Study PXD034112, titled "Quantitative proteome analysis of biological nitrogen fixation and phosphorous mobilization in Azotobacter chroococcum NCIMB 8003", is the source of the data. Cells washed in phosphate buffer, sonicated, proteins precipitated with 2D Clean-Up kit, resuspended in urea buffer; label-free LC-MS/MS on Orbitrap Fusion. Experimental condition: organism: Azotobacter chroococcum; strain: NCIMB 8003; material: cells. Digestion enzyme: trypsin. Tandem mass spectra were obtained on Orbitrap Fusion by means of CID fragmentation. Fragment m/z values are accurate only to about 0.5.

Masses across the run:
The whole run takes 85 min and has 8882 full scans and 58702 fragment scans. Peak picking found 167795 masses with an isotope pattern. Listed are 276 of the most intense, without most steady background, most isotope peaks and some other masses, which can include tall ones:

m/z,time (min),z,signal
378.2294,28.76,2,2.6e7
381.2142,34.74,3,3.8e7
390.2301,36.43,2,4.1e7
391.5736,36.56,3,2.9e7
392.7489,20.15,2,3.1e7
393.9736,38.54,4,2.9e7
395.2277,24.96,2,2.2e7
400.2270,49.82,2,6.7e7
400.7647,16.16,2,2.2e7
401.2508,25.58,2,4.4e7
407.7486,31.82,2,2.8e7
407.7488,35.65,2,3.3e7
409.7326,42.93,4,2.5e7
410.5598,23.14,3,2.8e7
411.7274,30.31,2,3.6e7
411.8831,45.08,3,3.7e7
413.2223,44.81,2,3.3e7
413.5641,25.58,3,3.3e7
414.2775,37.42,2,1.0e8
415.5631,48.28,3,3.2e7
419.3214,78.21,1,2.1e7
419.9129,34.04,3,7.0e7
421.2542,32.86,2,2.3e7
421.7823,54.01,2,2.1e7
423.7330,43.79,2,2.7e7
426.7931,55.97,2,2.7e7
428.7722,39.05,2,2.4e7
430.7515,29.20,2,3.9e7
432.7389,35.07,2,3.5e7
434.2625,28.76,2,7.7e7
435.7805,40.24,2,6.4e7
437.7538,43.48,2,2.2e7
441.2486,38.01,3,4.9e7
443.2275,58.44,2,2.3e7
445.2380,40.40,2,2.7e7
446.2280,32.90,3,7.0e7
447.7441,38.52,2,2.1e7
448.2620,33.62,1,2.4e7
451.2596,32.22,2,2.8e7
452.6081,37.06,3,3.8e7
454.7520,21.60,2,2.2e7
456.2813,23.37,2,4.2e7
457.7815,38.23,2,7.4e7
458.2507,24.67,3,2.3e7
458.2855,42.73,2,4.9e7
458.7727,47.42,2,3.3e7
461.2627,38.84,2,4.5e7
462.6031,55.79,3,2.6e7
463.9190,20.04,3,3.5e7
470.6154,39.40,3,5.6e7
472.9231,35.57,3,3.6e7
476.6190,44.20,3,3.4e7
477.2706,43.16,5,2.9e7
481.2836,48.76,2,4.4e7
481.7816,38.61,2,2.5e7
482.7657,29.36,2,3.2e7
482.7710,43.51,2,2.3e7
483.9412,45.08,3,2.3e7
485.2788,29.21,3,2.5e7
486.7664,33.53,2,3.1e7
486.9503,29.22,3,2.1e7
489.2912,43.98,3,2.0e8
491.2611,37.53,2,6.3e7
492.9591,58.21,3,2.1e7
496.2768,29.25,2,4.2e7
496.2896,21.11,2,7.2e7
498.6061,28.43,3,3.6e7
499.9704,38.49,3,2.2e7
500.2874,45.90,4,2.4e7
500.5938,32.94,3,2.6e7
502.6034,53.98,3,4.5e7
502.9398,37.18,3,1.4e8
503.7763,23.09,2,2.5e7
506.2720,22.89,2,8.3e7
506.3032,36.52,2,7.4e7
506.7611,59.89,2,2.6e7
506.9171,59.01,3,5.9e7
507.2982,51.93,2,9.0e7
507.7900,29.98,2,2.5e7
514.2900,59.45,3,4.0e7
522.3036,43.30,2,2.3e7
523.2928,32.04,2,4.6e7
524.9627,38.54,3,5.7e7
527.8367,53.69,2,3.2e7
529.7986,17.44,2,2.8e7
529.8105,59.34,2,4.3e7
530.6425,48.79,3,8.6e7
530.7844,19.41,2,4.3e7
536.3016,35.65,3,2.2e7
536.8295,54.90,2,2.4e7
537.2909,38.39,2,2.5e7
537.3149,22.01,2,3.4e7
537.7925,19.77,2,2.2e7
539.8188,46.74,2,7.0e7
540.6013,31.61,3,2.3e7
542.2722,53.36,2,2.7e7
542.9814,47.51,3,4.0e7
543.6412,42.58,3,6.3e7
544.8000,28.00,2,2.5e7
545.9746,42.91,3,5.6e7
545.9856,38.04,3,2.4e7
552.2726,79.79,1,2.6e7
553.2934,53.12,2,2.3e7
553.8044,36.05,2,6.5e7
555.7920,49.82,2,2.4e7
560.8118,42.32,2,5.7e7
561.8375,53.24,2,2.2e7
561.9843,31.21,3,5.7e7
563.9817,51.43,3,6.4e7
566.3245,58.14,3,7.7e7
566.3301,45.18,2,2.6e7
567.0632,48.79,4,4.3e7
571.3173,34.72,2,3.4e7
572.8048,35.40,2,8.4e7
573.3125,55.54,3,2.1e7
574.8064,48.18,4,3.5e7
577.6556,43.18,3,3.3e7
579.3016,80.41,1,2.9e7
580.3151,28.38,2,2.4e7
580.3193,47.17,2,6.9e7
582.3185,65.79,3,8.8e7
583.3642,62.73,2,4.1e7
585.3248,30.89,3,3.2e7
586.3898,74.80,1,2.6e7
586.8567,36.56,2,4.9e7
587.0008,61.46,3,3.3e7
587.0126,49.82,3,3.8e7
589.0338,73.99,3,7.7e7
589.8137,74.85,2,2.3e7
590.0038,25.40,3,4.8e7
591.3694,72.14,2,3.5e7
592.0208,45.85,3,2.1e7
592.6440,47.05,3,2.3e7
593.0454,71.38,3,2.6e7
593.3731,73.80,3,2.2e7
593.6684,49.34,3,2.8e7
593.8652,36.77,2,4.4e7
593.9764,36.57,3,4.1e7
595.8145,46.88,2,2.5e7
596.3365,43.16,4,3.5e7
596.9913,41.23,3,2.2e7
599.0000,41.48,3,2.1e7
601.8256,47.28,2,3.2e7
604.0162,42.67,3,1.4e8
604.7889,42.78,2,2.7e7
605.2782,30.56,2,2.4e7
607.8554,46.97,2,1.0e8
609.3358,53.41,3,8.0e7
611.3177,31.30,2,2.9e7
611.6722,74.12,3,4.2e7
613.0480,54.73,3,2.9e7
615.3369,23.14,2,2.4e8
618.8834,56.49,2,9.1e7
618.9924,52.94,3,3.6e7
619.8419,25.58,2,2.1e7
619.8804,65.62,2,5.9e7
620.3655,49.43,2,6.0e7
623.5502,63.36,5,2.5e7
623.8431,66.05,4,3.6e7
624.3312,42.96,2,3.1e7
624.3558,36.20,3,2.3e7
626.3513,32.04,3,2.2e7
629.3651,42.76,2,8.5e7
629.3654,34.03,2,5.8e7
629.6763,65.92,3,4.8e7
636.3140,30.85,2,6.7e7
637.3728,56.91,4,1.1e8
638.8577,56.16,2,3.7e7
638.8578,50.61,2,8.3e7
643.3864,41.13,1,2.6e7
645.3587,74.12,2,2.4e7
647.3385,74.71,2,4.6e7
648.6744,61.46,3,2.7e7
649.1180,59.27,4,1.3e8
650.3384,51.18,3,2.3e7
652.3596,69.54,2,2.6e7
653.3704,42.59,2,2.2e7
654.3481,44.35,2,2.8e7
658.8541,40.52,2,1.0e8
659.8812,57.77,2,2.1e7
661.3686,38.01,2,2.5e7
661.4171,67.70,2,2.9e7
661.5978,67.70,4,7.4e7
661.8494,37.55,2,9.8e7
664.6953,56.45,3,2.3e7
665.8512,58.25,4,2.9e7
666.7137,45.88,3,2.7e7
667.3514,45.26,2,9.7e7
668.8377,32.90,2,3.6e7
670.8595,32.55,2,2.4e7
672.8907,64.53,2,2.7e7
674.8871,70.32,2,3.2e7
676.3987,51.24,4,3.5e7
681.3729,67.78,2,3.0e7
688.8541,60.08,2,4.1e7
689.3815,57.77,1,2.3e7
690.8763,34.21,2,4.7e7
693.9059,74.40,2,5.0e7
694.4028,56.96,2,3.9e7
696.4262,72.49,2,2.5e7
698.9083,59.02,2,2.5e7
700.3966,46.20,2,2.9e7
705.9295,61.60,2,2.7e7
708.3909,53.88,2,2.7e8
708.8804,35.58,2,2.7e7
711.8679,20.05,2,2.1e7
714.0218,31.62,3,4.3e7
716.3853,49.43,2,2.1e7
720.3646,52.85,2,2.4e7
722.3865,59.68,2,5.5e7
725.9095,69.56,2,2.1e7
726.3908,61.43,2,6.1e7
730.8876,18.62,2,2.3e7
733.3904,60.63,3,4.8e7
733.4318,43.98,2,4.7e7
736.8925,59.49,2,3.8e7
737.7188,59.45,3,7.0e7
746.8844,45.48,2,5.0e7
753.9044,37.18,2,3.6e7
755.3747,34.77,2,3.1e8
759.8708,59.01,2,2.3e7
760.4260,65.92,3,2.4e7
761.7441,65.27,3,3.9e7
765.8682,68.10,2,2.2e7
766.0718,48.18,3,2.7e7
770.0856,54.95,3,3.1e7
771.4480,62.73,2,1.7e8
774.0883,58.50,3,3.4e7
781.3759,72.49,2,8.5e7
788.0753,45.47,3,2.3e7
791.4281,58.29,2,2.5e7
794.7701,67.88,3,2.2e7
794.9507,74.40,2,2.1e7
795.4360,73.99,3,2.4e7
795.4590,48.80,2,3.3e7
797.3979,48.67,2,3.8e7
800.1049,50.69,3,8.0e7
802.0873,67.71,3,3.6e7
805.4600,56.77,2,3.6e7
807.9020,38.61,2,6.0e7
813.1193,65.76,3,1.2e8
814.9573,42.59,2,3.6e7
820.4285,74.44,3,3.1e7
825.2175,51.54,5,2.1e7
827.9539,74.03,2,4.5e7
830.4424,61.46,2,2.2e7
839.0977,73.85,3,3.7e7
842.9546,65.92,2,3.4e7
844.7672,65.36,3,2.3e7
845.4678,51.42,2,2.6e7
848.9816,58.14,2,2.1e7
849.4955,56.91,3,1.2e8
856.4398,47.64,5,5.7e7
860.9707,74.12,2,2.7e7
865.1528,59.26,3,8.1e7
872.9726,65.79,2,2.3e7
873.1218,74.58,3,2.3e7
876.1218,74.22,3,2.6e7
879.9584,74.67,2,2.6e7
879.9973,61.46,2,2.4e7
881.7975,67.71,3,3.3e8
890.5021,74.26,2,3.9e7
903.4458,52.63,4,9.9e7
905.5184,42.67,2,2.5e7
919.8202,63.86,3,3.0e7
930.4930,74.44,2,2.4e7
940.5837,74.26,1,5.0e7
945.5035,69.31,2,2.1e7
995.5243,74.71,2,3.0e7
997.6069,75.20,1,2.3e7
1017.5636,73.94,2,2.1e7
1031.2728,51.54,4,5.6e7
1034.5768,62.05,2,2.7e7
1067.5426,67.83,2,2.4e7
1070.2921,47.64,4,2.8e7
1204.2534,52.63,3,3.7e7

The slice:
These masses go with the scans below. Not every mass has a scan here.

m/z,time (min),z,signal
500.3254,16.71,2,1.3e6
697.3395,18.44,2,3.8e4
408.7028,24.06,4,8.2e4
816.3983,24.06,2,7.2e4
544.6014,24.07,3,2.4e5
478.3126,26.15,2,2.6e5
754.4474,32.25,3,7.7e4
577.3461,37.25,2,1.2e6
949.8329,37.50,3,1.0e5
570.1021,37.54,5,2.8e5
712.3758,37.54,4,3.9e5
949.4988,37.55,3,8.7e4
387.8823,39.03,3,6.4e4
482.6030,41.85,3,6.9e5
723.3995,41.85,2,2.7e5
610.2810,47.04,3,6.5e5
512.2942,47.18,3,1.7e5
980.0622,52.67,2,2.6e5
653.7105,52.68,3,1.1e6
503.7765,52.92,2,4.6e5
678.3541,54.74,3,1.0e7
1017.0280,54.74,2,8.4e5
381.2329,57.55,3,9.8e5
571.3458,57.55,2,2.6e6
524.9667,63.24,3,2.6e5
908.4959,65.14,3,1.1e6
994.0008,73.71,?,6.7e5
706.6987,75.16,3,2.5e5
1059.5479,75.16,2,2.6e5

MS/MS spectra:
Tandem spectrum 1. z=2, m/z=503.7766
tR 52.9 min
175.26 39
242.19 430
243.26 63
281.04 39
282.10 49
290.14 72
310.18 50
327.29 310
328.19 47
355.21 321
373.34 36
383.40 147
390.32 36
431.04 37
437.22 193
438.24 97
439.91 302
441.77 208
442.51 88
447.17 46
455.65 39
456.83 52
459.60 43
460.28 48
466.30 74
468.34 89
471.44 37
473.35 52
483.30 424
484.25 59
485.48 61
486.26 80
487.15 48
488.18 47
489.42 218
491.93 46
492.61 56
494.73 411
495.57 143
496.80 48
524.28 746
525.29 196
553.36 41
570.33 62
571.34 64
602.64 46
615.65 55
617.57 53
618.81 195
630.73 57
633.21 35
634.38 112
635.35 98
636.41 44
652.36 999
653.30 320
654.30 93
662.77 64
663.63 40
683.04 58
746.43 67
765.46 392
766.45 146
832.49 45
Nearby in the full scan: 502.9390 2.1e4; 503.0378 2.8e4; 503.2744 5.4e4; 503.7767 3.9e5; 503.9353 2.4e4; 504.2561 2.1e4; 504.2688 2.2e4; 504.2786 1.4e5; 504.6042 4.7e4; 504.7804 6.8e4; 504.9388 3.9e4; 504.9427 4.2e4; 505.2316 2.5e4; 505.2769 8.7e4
Fragment assignments: {"175.26": "y1 +R", "290.14": "y2 +D", "437.22": "y3 +F", "524.28": "y4 +S", "652.36": "y5 +Q", "765.46": "y6 +L", "383.40": "y6 2+", "439.91": "y7 2+ +L", "468.34": "y8 2+ +G", "242.19": "b3 +AGL", "355.21": "b4 +L", "483.30": "b5 +Q", "570.33": "b6 +S", "832.49": "b8 +FD", "634.38": "y5-H2O", "466.30": "b5-NH3", "553.36": "b6-NH3", "494.73": "precursor-H2O 2+", "484.25": "b5 M+1", "525.29": "y4 M+1", "653.30": "y5 M+1", "766.45": "y6 M+1"}
Candidate: AGLLQSFDR (99%)

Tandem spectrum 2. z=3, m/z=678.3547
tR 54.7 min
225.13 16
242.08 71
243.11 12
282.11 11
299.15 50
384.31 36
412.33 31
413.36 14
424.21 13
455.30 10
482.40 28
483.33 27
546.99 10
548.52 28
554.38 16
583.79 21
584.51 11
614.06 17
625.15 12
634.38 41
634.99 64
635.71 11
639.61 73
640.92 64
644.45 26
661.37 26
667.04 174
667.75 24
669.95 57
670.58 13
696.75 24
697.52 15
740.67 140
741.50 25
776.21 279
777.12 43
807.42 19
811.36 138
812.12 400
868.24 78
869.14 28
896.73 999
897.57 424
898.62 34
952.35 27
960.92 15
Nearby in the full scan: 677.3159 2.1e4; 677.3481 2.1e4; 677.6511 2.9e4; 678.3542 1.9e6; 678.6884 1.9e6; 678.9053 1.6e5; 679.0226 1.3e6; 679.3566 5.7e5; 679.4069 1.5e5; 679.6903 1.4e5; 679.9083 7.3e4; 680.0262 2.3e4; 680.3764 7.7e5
Fragment assignments: {"482.40": "y8 2+", "639.61": "y10 2+ +WQ", "696.75": "y11 2+ +D", "740.67": "y12 2+ +S", "776.21": "y13 2+ +A", "811.36": "y14 2+ +A", "868.24": "y15 2+ +L", "896.73": "y16 2+ +G", "242.08": "b2 +LQ", "299.15": "b3 +G", "412.33": "b4 +L"}
Candidate: LQGLAASDWQRPTAFSER (99%)

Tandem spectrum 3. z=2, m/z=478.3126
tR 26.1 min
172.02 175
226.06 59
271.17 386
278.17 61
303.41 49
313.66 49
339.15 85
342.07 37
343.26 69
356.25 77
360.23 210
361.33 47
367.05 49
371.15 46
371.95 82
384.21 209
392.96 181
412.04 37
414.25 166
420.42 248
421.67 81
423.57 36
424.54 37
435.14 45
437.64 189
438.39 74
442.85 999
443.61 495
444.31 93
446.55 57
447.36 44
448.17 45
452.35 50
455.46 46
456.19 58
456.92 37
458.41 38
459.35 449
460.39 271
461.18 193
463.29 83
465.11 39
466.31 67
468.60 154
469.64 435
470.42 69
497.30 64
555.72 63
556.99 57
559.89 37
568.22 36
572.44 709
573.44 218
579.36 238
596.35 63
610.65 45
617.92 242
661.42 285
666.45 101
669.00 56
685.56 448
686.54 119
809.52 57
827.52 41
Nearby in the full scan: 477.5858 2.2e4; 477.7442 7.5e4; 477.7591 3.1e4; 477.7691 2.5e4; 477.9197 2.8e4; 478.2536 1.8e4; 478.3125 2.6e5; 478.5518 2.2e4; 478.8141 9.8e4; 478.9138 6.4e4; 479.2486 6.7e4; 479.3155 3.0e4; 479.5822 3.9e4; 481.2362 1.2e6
Fragment assignments: {"360.23": "y3 +GRK", "459.35": "y4 +V", "572.44": "y5 +I", "685.56": "y6 +I", "392.96": "y7 2+ +V", "172.02": "b2 +GN", "271.17": "b3 +V", "384.21": "b4 +I", "497.30": "b5 +I", "596.35": "b6 +V", "809.52": "b8 +GR", "579.36": "b6-NH3", "356.25": "a4", "469.64": "precursor-H2O 2+", "361.33": "y3 M+1", "573.44": "y5 M+1", "686.54": "y6 M+1"}
Candidate: GNVIIVGRK (99%)

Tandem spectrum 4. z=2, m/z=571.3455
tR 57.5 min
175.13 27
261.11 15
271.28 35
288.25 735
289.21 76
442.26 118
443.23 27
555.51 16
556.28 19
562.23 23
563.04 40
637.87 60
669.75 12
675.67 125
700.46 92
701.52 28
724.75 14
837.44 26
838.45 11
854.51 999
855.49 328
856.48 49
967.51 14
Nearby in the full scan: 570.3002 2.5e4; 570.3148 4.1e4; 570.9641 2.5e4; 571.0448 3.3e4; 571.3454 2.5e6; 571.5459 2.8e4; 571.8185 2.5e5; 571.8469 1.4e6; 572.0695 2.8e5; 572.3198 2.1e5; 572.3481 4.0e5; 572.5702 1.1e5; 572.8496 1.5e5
Fragment assignments: {"175.13": "y1 +R", "288.25": "y2 +I", "700.46": "y6", "442.26": "b4", "854.51": "b8", "271.28": "y2-NH3", "837.44": "b8-NH3", "562.23": "precursor-H2O 2+", "443.23": "b4 M+1", "701.52": "y6 M+1", "838.45": "b8-NH3 M+1", "855.49": "b8 M+1"}
Candidate: RLGDLLADIR (85%) / none of these (15%)

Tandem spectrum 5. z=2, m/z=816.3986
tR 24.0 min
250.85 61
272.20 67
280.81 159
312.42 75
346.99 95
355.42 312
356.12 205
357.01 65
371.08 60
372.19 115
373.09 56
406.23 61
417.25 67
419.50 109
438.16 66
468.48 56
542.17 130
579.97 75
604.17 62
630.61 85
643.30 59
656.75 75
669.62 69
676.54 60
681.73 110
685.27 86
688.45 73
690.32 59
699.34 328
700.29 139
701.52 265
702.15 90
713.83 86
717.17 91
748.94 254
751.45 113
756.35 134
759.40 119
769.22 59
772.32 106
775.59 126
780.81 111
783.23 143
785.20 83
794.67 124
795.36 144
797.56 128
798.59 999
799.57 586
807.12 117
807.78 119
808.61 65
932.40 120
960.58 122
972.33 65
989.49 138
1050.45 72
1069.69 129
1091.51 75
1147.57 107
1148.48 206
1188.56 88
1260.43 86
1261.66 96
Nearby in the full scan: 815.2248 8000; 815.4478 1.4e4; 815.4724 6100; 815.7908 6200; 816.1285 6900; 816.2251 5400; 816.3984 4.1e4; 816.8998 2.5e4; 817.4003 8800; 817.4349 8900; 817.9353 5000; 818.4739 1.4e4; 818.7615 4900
Fragment assignments: {"417.25": "y4", "932.40": "y8", "989.49": "y9 +G", "1147.57": "y11 +GT", "1260.43": "y12 +L", "699.34": "y13 2+ +H", "372.19": "b3 +YAH", "542.17": "b5 +LG", "643.30": "b6 +T", "972.33": "y9-NH3", "690.32": "y13-H2O 2+"}
Candidate: YAHLGTGNYHTGNAR (98%)

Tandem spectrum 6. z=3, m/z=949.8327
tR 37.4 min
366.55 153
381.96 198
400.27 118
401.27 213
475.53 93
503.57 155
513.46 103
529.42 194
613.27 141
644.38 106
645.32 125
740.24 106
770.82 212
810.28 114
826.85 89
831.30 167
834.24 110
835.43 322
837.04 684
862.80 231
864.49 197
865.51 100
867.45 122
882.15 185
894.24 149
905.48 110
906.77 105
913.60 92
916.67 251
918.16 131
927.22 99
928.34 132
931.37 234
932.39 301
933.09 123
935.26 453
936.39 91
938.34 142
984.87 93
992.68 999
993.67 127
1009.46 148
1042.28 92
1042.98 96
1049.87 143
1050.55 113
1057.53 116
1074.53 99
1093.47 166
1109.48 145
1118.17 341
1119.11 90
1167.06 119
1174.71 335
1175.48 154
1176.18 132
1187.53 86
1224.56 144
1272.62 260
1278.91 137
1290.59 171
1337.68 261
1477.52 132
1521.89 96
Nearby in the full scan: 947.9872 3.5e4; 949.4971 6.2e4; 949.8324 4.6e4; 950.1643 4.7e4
Fragment assignments: {"644.38": "y5", "931.37": "y8 +TGE", "1290.59": "y11 +DDE", "831.30": "y15 2+", "992.68": "y18 2+ +PPK", "1049.87": "y19 2+ +N", "1118.17": "y20 2+ +H", "1174.71": "y21 2+ +L", "1224.56": "y22 2+ +V", "916.67": "y24 3+ +YH", "400.27": "b3 +VYH", "1057.53": "b9", "894.24": "b16 2+", "1009.46": "b18 2+ +ET", "835.43": "a7", "932.39": "a8", "529.42": "y4 or b9 2+", "1272.62": "b23 2+ or y11-H2O"}
Candidate: VYHVLHNPPKVSGKDDETGEDLIQR via the M+1 peak (90%) / VYHVLHN[+0.9840]PPKVSGKDDETGEDLIQR (10%)
The extra dalton could be deamidation or an isotope peak.

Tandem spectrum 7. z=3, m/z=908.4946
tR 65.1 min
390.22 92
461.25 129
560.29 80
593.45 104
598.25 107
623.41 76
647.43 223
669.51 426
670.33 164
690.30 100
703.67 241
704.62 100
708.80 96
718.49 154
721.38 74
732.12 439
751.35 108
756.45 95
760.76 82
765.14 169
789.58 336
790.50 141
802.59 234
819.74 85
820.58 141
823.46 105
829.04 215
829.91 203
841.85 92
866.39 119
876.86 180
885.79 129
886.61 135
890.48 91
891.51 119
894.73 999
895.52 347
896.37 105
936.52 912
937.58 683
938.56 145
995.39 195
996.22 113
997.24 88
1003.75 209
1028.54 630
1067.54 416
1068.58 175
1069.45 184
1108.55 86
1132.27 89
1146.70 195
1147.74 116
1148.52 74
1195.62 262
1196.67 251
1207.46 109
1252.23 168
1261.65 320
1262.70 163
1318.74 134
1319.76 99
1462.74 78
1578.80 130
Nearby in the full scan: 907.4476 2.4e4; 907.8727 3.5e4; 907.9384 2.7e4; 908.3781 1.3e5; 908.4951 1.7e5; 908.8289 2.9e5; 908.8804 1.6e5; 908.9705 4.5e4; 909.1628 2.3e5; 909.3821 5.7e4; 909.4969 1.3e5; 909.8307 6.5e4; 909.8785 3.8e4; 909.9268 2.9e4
Fragment assignments: {"390.22": "y4", "461.25": "y5 +A", "560.29": "y6 +V", "647.43": "y7 +S", "718.49": "y8 +A", "1067.54": "y11 +YDA", "1195.62": "y12 +Q", "703.67": "y14 2+ +PL", "1462.74": "y15 +G", "732.12": "y15 2+", "894.73": "y18 2+ +PID", "669.51": "b6", "823.46": "b8 +PG", "936.52": "b9 +L", "1146.70": "b11 +PI", "1261.65": "b12 +D", "1318.74": "b13 +G", "708.80": "b14 2+ +P", "765.14": "b15 2+ +L", "829.04": "b16 2+ +Q", "1003.75": "b19 2+ +YDA", "1132.27": "b22 2+ +ASV", "598.25": "b5 or y12 2+", "789.58": "y16 2+ or y9", "670.33": "b6 M+1", "937.58": "b9 M+1", "1068.58": "y11 M+1", "1147.74": "b11 M+1", "1262.70": "b12 M+1", "1319.76": "b13 M+1"}
Candidate: IAQERAPGLPIDGPLQYDAASVASVGK (99%)

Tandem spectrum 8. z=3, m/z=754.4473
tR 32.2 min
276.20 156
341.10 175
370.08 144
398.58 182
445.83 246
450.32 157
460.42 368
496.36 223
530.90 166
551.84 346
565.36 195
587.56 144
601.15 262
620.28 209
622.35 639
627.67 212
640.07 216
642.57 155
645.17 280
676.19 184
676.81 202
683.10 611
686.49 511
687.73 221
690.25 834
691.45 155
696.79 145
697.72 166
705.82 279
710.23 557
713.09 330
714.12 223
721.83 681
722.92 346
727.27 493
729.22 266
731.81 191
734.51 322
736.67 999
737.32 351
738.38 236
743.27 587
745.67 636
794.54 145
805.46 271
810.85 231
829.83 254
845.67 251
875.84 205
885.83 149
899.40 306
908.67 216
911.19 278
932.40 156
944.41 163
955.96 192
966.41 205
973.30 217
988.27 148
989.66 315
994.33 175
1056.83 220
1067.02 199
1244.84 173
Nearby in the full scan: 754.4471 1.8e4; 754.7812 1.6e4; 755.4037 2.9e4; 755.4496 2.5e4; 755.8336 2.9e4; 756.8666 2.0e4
Fragment assignments: {"276.20": "y2 +EK", "676.19": "y6", "932.40": "y8 +KK", "989.66": "y9 +G", "551.84": "y10 2+ +I", "686.49": "y13 2+ +GIV", "899.40": "y17 2+", "683.10": "y19 3+ +IH", "445.83": "b8 2+", "530.90": "b10 2+ +GI", "944.41": "b18 2+", "601.15": "y11 2+ or y5-H2O"}
Candidate: ITIHTARPGIVIGKKGEDVEK (70%) / none of these (30%)

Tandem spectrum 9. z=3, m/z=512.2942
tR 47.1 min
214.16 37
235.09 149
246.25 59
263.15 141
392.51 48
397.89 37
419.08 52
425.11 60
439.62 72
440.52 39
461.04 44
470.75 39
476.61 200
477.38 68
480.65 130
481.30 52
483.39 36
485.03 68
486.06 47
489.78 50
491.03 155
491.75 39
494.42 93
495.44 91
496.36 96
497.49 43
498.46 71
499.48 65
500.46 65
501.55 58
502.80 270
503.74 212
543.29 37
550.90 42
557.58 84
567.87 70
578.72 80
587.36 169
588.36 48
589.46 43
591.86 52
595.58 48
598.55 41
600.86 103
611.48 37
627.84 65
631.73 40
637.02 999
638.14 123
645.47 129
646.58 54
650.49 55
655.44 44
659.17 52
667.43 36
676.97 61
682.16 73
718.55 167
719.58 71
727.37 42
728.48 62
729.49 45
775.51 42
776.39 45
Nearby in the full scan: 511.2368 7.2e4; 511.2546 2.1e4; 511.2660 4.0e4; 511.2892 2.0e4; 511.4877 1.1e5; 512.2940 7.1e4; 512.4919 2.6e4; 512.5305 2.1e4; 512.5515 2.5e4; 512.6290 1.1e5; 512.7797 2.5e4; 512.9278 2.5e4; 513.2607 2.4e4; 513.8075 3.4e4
Fragment assignments: {"246.25": "y2 +VK", "587.36": "y11 2+", "637.02": "y12 2+ +V", "718.55": "y13 2+ +Y", "263.15": "b2 +VY", "776.39": "b7", "502.80": "b9 2+ +LD", "645.47": "b12 2+ +LGD", "235.09": "a2"}
Candidate: VYVQTGKLDLGDVK (90%)

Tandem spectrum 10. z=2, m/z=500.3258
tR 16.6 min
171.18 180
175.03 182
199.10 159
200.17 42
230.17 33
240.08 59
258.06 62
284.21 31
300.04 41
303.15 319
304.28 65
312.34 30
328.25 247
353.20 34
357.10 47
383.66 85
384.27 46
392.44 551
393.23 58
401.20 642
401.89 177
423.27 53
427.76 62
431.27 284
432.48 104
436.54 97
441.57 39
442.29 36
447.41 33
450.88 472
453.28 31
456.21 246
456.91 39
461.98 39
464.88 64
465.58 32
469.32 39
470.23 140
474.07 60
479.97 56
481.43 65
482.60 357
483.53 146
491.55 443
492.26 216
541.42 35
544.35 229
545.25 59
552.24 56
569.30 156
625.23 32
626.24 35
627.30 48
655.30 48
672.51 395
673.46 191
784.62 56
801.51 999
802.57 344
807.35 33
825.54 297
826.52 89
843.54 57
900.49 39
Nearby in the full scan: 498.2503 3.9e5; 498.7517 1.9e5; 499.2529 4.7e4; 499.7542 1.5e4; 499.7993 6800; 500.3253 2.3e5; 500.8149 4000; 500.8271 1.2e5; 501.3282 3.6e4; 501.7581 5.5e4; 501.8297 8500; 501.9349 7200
Fragment assignments: {"175.03": "y1 +R", "303.15": "y2 +K", "431.27": "y3 +K", "544.35": "y4 +I", "672.51": "y5 +Q", "801.51": "y6 +E", "401.20": "y6 2+", "900.49": "y7 +V", "450.88": "y7 2+", "199.10": "b2 +VV", "328.25": "b3 +E", "456.21": "b4 +Q", "569.30": "b5 +I", "825.54": "b7 +KK", "655.30": "y5-NH3", "552.24": "b5-NH3", "171.18": "a2", "491.55": "precursor-H2O 2+", "492.26": "precursor-NH3 2+", "545.25": "y4 M+1", "673.46": "y5 M+1", "802.57": "y6 M+1", "826.52": "b7 M+1"}
Candidate: VVEQIKKR (99%)

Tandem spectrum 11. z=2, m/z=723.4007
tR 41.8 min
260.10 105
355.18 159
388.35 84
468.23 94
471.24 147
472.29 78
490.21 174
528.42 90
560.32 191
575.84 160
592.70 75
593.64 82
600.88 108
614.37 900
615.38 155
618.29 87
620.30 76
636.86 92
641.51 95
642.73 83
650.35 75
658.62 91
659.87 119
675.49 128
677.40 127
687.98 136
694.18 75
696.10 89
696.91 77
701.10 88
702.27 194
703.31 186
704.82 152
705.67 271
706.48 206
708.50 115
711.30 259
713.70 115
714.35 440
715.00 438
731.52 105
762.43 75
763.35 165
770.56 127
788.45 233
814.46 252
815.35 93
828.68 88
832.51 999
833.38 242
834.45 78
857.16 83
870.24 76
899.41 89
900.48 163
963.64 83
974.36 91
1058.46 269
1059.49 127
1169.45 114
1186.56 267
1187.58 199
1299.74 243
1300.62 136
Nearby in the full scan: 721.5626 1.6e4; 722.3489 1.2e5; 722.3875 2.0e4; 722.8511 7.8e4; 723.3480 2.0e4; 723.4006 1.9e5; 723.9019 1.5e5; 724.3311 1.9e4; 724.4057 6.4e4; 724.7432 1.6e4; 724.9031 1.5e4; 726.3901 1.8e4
Fragment assignments: {"260.10": "y2 +LK", "388.35": "y3 +Q", "614.37": "y5 +PE", "687.98": "y11 2+", "490.21": "b4", "618.29": "b5 +Q", "832.51": "b7 +LT", "1058.46": "b9 +PE", "1186.56": "b10 +Q", "1299.74": "b11 +L", "650.35": "b11 2+", "814.46": "b7-H2O", "1169.45": "b10-NH3", "714.35": "precursor-H2O 2+", "615.38": "y5 M+1", "833.38": "b7 M+1", "1059.49": "b9 M+1", "1187.58": "b10 M+1", "1300.62": "b11 M+1"}
Candidate: AFRDQLTPEQLK (99%)

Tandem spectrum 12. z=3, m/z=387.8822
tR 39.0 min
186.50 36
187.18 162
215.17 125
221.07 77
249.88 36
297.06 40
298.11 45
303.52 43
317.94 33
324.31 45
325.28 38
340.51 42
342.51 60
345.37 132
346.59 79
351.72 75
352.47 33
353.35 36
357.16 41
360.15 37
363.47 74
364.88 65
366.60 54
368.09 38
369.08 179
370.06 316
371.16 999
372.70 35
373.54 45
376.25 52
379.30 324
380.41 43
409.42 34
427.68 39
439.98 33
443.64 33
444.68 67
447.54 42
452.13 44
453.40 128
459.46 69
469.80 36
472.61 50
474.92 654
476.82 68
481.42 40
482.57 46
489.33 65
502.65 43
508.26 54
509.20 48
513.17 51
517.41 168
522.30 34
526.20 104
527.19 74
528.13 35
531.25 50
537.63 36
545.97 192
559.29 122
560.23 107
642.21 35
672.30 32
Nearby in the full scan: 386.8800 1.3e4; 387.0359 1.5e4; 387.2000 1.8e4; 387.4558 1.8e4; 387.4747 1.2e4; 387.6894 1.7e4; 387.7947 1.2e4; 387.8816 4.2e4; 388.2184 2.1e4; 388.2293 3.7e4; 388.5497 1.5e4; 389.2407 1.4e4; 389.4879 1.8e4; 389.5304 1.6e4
Fragment assignments: {"508.26": "y4", "453.40": "y7 2+ +FHI", "517.41": "y8 2+ +Q", "545.97": "y9 2+ +G", "345.37": "y3 or y8 3+"}
Candidate: AGQFHIYAVR (99%)

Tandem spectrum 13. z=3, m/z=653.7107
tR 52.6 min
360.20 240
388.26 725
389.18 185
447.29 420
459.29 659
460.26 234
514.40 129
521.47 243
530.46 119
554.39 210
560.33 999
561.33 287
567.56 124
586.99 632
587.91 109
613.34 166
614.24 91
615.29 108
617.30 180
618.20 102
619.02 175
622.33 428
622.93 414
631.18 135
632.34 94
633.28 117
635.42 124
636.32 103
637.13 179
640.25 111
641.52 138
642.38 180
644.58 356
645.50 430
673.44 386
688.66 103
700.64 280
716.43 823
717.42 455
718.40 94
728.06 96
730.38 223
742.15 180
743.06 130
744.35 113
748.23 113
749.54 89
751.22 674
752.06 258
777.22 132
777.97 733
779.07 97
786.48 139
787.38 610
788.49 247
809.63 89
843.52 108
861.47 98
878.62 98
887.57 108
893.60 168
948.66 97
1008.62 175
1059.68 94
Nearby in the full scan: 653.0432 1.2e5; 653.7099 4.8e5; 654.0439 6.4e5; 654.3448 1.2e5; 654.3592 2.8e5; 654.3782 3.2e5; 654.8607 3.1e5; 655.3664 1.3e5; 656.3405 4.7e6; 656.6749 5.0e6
Fragment assignments: {"388.26": "y4", "459.29": "y5 +A", "560.33": "y6 +T", "716.43": "y8 +GV", "887.57": "y18 2+", "514.40": "b5", "1059.68": "b10", "530.46": "b10 2+", "586.99": "b11 2+ +I", "622.33": "b12 2+ +A", "700.64": "b14 2+ +GV", "751.22": "b15 2+ +T", "786.48": "b16 2+ +A", "521.47": "b10-H2O 2+", "787.38": "y9 or y16 2+", "389.18": "y4 M+1", "460.26": "y5 M+1", "561.33": "y6 M+1", "717.42": "y8 M+1"}
Candidate: ANVTKPVVSYIAGVTAPSGK (99%)

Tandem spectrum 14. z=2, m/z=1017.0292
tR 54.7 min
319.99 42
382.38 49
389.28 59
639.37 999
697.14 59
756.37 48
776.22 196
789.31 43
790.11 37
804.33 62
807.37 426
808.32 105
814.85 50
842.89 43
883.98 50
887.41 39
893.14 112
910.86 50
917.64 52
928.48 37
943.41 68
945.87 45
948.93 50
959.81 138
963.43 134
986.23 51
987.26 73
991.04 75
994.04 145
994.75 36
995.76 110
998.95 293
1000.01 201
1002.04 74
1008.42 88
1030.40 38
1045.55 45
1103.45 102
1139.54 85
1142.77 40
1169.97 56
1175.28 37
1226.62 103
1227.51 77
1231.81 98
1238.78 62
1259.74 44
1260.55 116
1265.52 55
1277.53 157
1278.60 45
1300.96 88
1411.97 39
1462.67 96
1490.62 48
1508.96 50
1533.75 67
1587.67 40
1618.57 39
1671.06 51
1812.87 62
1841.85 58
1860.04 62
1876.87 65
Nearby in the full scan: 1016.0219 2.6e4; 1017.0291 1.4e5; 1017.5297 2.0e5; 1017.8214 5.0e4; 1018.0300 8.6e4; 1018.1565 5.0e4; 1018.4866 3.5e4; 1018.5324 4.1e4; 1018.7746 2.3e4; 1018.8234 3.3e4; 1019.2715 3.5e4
Fragment assignments: {"807.37": "y7", "963.43": "y8 +R", "1277.53": "y10 +WQ", "639.37": "y10 2+", "776.22": "y13 2+ +ASD", "756.37": "b8", "1226.62": "b11 +WQR", "789.31": "y7-H2O", "1259.74": "y10-H2O", "1260.55": "y10-NH3", "1462.67": "y12-NH3", "1533.75": "y13-NH3", "1841.85": "b17-NH3", "808.32": "y7 M+1", "1227.51": "b11 M+1", "1278.60": "y10 M+1"}
Candidate: LQGLAASDWQRPTAFSER (90%)

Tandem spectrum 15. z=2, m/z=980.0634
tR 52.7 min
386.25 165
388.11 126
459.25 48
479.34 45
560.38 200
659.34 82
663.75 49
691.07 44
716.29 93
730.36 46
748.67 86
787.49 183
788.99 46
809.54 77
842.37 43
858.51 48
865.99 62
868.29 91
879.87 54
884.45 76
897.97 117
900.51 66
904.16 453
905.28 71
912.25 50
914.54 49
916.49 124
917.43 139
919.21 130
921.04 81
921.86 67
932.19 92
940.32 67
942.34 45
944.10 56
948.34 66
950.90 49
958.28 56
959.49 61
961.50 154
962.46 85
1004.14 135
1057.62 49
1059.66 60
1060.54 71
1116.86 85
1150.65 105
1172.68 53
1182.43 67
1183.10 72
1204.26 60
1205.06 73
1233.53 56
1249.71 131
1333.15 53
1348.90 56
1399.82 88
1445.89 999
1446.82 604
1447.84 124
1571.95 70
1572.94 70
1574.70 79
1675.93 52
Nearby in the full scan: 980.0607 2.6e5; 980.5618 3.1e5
Same neutral mass as scan 13, at another charge and at about the same time. Shared peaks include scan 13's b10, y4, y5, y6 and y8.
Fragment assignments: {"388.11": "y4", "459.25": "y5 +A", "560.38": "y6 +T", "659.34": "y7 +V", "716.29": "y8 +G", "787.49": "y9 +A", "900.51": "y10 +I", "1150.65": "y12 +SY", "1249.71": "y13 +V", "1348.90": "y14 +V", "1445.89": "y15 +P", "386.25": "b4", "809.54": "b8", "1059.66": "b10 +SY", "1172.68": "b11 +I", "1399.82": "b14 +AGV", "1571.95": "b16 +TA", "1446.82": "y15 M+1", "1572.94": "b16 M+1"}
Candidate: ANVTKPVVSYIAGVTAPSGK (99%)

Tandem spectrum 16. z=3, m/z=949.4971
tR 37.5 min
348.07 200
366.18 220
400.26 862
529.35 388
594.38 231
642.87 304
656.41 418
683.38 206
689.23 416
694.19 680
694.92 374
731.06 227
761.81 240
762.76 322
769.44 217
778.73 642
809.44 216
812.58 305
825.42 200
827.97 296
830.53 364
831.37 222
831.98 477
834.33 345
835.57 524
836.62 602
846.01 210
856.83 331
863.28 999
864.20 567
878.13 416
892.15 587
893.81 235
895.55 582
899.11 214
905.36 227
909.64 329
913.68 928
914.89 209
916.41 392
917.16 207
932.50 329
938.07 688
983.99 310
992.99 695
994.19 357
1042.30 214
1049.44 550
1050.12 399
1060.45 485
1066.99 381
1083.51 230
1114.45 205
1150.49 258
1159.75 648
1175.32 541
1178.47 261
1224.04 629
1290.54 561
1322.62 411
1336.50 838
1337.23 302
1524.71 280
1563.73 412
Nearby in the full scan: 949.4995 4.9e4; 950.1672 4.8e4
Fragment assignments: {"529.35": "y4", "830.53": "y7 +GED", "1060.45": "y9 +ET", "1175.32": "y10 +D", "1290.54": "y11 +D", "895.55": "y16 2+", "992.99": "y18 2+ +PP", "1049.44": "y19 2+ +N", "1224.04": "y22 2+ +VLH", "916.41": "y24 3+ +YH", "400.26": "b3 +VYH", "863.28": "b7", "642.87": "b11 2+", "778.73": "b14 2+ +SGK", "836.62": "b15 2+ +D", "893.81": "b16 2+ +D", "1159.75": "b21 2+", "1336.50": "b24 2+ +LIQ", "1042.30": "y9-H2O", "594.38": "b5-H2O", "1150.49": "b21-H2O 2+", "864.20": "b7 M+1"}
Candidate: VYHVLHNPPKVSGKDDETGEDLIQR (99%)

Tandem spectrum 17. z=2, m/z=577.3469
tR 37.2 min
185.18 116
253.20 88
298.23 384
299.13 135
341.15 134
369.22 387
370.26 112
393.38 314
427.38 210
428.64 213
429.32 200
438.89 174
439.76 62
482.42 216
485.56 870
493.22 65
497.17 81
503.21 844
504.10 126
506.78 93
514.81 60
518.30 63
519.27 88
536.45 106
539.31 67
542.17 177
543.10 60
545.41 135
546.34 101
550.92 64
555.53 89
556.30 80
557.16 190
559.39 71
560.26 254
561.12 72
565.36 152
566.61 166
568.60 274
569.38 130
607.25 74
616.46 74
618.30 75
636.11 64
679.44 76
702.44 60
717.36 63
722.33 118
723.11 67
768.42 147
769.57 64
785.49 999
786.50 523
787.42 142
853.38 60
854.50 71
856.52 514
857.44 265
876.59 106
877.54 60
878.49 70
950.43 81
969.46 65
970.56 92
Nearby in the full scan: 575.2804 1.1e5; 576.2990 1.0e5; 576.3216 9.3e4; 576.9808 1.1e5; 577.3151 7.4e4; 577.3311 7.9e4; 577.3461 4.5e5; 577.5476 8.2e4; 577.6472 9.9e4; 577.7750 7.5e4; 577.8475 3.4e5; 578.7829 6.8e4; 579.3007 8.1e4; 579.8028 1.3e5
Fragment assignments: {"560.26": "y5", "785.49": "y7 +PQ", "393.38": "y7 2+", "856.52": "y8 +A", "969.46": "y9 +L", "485.56": "y9 2+", "185.18": "b2 +AI", "298.23": "b3 +L", "369.22": "b4 +A", "722.33": "b7 +PQQ", "878.49": "b9 +GV", "768.42": "y7-NH3", "568.60": "precursor-H2O 2+", "370.26": "b4 M+1", "561.12": "y5 M+1", "769.57": "y7-NH3 M+1", "786.50": "y7 M+1", "857.44": "y8 M+1"}
Candidate: AILAPQQGVTR (90%)

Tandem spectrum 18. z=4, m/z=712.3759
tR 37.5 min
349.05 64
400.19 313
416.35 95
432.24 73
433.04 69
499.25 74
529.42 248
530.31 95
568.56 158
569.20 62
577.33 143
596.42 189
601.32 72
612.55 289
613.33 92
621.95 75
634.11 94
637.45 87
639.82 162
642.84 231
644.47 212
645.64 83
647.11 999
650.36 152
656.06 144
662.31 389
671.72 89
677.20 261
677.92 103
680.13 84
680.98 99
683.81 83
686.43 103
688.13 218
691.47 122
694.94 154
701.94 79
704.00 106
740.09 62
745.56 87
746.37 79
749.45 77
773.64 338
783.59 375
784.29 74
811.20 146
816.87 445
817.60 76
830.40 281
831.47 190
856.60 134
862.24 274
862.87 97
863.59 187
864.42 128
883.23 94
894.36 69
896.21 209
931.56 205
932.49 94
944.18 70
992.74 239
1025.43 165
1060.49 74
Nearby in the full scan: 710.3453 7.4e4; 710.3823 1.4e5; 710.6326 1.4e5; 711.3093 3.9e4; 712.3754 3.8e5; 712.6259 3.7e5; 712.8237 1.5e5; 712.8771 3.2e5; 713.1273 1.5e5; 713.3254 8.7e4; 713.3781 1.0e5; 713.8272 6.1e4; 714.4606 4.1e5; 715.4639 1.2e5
The same neutral mass as scan 16, in a different charge state and at about the same time. The peaks in common include scan 16's b3, b7, y4, y7, y9 and y18 2+.
Fragment assignments: {"416.35": "y3 +IQR", "529.42": "y4 +L", "644.47": "y5 +D", "773.64": "y6 +E", "830.40": "y7 +G", "931.56": "y8 +T", "1060.49": "y9 +E", "944.18": "y17 2+", "992.74": "y18 2+ +P", "662.31": "y18 3+", "783.59": "y21 3+ +LHN", "816.87": "y22 3+ +V", "400.19": "b3 +VYH", "499.25": "b4 +V", "612.55": "b5 +L", "749.45": "b6 +H", "863.59": "b7 +N", "432.24": "b7 2+", "894.36": "b16 2+", "530.31": "y4 M+1", "645.64": "y5 M+1", "864.42": "b7 M+1", "932.49": "y8 M+1"}
Candidate: VYHVLHNPPKVSGKDDETGEDLIQR (99%)

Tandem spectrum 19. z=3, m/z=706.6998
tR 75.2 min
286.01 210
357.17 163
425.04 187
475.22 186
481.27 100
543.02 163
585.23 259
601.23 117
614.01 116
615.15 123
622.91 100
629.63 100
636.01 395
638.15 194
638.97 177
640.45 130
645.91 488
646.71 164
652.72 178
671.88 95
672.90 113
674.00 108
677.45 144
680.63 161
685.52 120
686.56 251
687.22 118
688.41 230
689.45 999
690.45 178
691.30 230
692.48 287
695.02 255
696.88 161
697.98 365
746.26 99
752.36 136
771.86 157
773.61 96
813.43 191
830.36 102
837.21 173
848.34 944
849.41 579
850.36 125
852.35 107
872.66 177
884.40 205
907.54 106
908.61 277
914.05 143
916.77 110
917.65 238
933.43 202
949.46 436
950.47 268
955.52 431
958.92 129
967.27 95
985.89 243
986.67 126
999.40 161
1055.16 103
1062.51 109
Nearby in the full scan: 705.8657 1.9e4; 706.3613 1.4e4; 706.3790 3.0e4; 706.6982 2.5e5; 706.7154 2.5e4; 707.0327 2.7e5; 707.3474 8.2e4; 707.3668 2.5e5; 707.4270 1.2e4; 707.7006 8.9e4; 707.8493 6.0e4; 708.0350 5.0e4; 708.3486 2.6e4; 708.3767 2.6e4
Fragment assignments: {"848.34": "y7", "949.46": "y8 +T", "1062.51": "y9 +L", "286.01": "b3 +DAV", "357.17": "b4 +A", "585.23": "b12 2+", "636.01": "b13 2+ or y5", "849.41": "y7 M+1", "950.47": "y8 M+1"}
Candidate: DAVAAADVVMILTPDEFQGR (90%)

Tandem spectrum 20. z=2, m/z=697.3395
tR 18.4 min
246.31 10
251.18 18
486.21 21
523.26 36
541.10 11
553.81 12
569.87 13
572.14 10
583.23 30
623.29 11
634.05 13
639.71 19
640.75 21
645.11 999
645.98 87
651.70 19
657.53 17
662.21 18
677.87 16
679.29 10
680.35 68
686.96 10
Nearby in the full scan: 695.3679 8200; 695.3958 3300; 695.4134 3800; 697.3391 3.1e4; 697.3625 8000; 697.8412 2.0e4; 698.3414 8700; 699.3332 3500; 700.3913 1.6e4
Fragment assignments: none
Candidate: no confident match

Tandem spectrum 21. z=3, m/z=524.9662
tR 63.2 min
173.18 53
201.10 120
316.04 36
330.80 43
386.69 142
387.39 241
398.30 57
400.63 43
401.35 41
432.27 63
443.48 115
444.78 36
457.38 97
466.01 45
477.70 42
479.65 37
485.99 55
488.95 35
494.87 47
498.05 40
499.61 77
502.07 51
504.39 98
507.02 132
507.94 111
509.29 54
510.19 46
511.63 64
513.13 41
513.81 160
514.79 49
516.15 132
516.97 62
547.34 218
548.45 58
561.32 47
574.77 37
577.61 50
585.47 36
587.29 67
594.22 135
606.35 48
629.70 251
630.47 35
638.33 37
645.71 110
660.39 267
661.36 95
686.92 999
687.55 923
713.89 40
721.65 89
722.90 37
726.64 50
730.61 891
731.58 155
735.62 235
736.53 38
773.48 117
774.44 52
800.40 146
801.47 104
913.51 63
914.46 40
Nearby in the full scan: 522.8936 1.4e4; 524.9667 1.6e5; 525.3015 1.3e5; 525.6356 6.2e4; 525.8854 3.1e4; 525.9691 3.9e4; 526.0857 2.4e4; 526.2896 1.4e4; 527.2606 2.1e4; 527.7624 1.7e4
Fragment assignments: {"432.27": "y3 +WVK", "547.34": "y4 +D", "660.39": "y5 +L", "773.48": "y6 +L", "387.39": "y6 2+", "594.22": "y10 2+", "629.70": "y11 2+ +A", "686.92": "y12 2+ +D", "730.61": "y13 2+ +S", "201.10": "b2 +LS", "516.15": "b5 +DAE", "800.40": "b8 +KGV", "913.51": "b9 +L", "457.38": "b9 2+", "513.81": "b10 2+ +L", "713.89": "b13 2+ +DWV", "173.18": "a2", "548.45": "y4 M+1", "661.36": "y5 M+1", "774.44": "y6 M+1", "914.46": "b9 M+1"}
Candidate: LSDAEKGVLLDWVK (99%)

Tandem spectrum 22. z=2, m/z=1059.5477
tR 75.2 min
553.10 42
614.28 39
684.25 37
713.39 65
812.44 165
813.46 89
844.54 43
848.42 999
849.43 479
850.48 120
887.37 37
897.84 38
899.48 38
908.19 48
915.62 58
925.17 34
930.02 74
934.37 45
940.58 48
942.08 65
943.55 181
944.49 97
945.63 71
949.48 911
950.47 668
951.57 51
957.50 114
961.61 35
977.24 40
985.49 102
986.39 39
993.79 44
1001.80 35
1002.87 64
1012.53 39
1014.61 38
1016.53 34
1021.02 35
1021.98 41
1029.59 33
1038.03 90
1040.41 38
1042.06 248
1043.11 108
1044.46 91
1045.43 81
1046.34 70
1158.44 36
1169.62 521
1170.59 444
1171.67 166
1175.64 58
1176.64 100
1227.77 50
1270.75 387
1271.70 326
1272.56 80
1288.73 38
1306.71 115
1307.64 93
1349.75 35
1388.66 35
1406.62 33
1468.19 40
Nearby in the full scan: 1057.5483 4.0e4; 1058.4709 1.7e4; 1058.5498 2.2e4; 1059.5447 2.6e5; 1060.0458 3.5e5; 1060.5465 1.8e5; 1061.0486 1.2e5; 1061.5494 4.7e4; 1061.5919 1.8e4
Fragment assignments: {"848.42": "y7", "949.48": "y8 +T", "1175.64": "y10 +IL", "1306.71": "y11 +M", "614.28": "b7", "713.39": "b8 +V", "812.44": "b9 +V", "943.55": "b10 +M", "1169.62": "b12 +IL", "1270.75": "b13 +T", "1044.46": "y9-H2O", "1288.73": "y11-H2O", "1388.66": "y12-NH3", "957.50": "y18-H2O 2+", "1349.75": "b14-H2O", "813.46": "b9 M+1", "849.43": "y7 M+1", "944.49": "b10 M+1", "950.47": "y8 M+1", "1170.59": "b12 M+1", "1271.70": "b13 M+1", "1307.64": "y11 M+1"}
Candidate: DAVAAADVVMILTPDEFQGR (90%)

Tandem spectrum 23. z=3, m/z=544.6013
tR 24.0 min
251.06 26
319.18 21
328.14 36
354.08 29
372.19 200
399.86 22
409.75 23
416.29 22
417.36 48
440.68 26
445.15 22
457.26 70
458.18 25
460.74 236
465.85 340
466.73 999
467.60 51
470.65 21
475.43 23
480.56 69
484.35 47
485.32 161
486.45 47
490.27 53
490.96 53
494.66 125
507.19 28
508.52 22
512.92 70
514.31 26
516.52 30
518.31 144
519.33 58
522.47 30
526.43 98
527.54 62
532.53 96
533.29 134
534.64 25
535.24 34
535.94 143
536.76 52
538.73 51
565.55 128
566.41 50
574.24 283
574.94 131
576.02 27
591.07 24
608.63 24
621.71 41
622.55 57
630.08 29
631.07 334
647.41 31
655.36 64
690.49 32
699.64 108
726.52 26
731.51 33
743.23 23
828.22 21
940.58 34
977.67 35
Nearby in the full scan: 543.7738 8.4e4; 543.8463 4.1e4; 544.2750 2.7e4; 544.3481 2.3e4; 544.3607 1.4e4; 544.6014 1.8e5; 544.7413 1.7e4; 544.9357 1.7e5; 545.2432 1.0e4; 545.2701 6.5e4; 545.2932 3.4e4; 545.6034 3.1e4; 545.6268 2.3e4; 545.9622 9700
Same neutral mass as scan 5, at another charge and at about the same time. Recurring here: scan 5's b3, y4 and y13 2+.
Fragment assignments: {"417.36": "y4", "518.31": "y5 +T", "655.36": "y6 +H", "409.75": "y7 2+ +Y", "574.24": "y11 2+", "631.07": "y12 2+ +L", "699.64": "y13 2+ +H", "372.19": "b3 +YAH", "485.32": "b4 +L", "565.55": "y11-H2O 2+", "460.74": "y13-H2O 3+", "466.73": "y8 2+ or y13 3+", "486.45": "b4 M+1", "519.33": "y5 M+1"}
Candidate: YAHLGTGNYHTGNAR (99%)

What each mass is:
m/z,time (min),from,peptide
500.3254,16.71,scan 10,VVEQIKKR
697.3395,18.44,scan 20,unassigned
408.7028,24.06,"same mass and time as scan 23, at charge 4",YAHLGTGNYHTGNAR
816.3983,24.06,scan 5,YAHLGTGNYHTGNAR
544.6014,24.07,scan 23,YAHLGTGNYHTGNAR
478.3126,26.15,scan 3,GNVIIVGRK
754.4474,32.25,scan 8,ITIHTARPGIVIGKKGEDVEK (uncertain)
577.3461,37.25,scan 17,AILAPQQGVTR
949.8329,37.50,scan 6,VYHVLHNPPKVSGKDDETGEDLIQR via the M+1 peak
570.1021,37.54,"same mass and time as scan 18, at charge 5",VYHVLHNPPKVSGKDDETGEDLIQR
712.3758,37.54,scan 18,VYHVLHNPPKVSGKDDETGEDLIQR
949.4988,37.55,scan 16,VYHVLHNPPKVSGKDDETGEDLIQR
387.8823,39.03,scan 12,AGQFHIYAVR
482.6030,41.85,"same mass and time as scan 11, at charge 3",AFRDQLTPEQLK
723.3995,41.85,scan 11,AFRDQLTPEQLK
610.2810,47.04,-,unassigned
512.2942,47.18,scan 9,VYVQTGKLDLGDVK
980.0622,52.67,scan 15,ANVTKPVVSYIAGVTAPSGK
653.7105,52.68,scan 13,ANVTKPVVSYIAGVTAPSGK
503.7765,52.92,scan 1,AGLLQSFDR
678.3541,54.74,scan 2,LQGLAASDWQRPTAFSER
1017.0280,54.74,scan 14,LQGLAASDWQRPTAFSER
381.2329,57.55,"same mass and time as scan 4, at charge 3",RLGDLLADIR
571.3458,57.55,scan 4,RLGDLLADIR
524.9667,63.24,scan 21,LSDAEKGVLLDWVK
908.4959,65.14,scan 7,IAQERAPGLPIDGPLQYDAASVASVGK
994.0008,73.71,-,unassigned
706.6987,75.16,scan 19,DAVAAADVVMILTPDEFQGR
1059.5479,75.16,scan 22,DAVAAADVVMILTPDEFQGR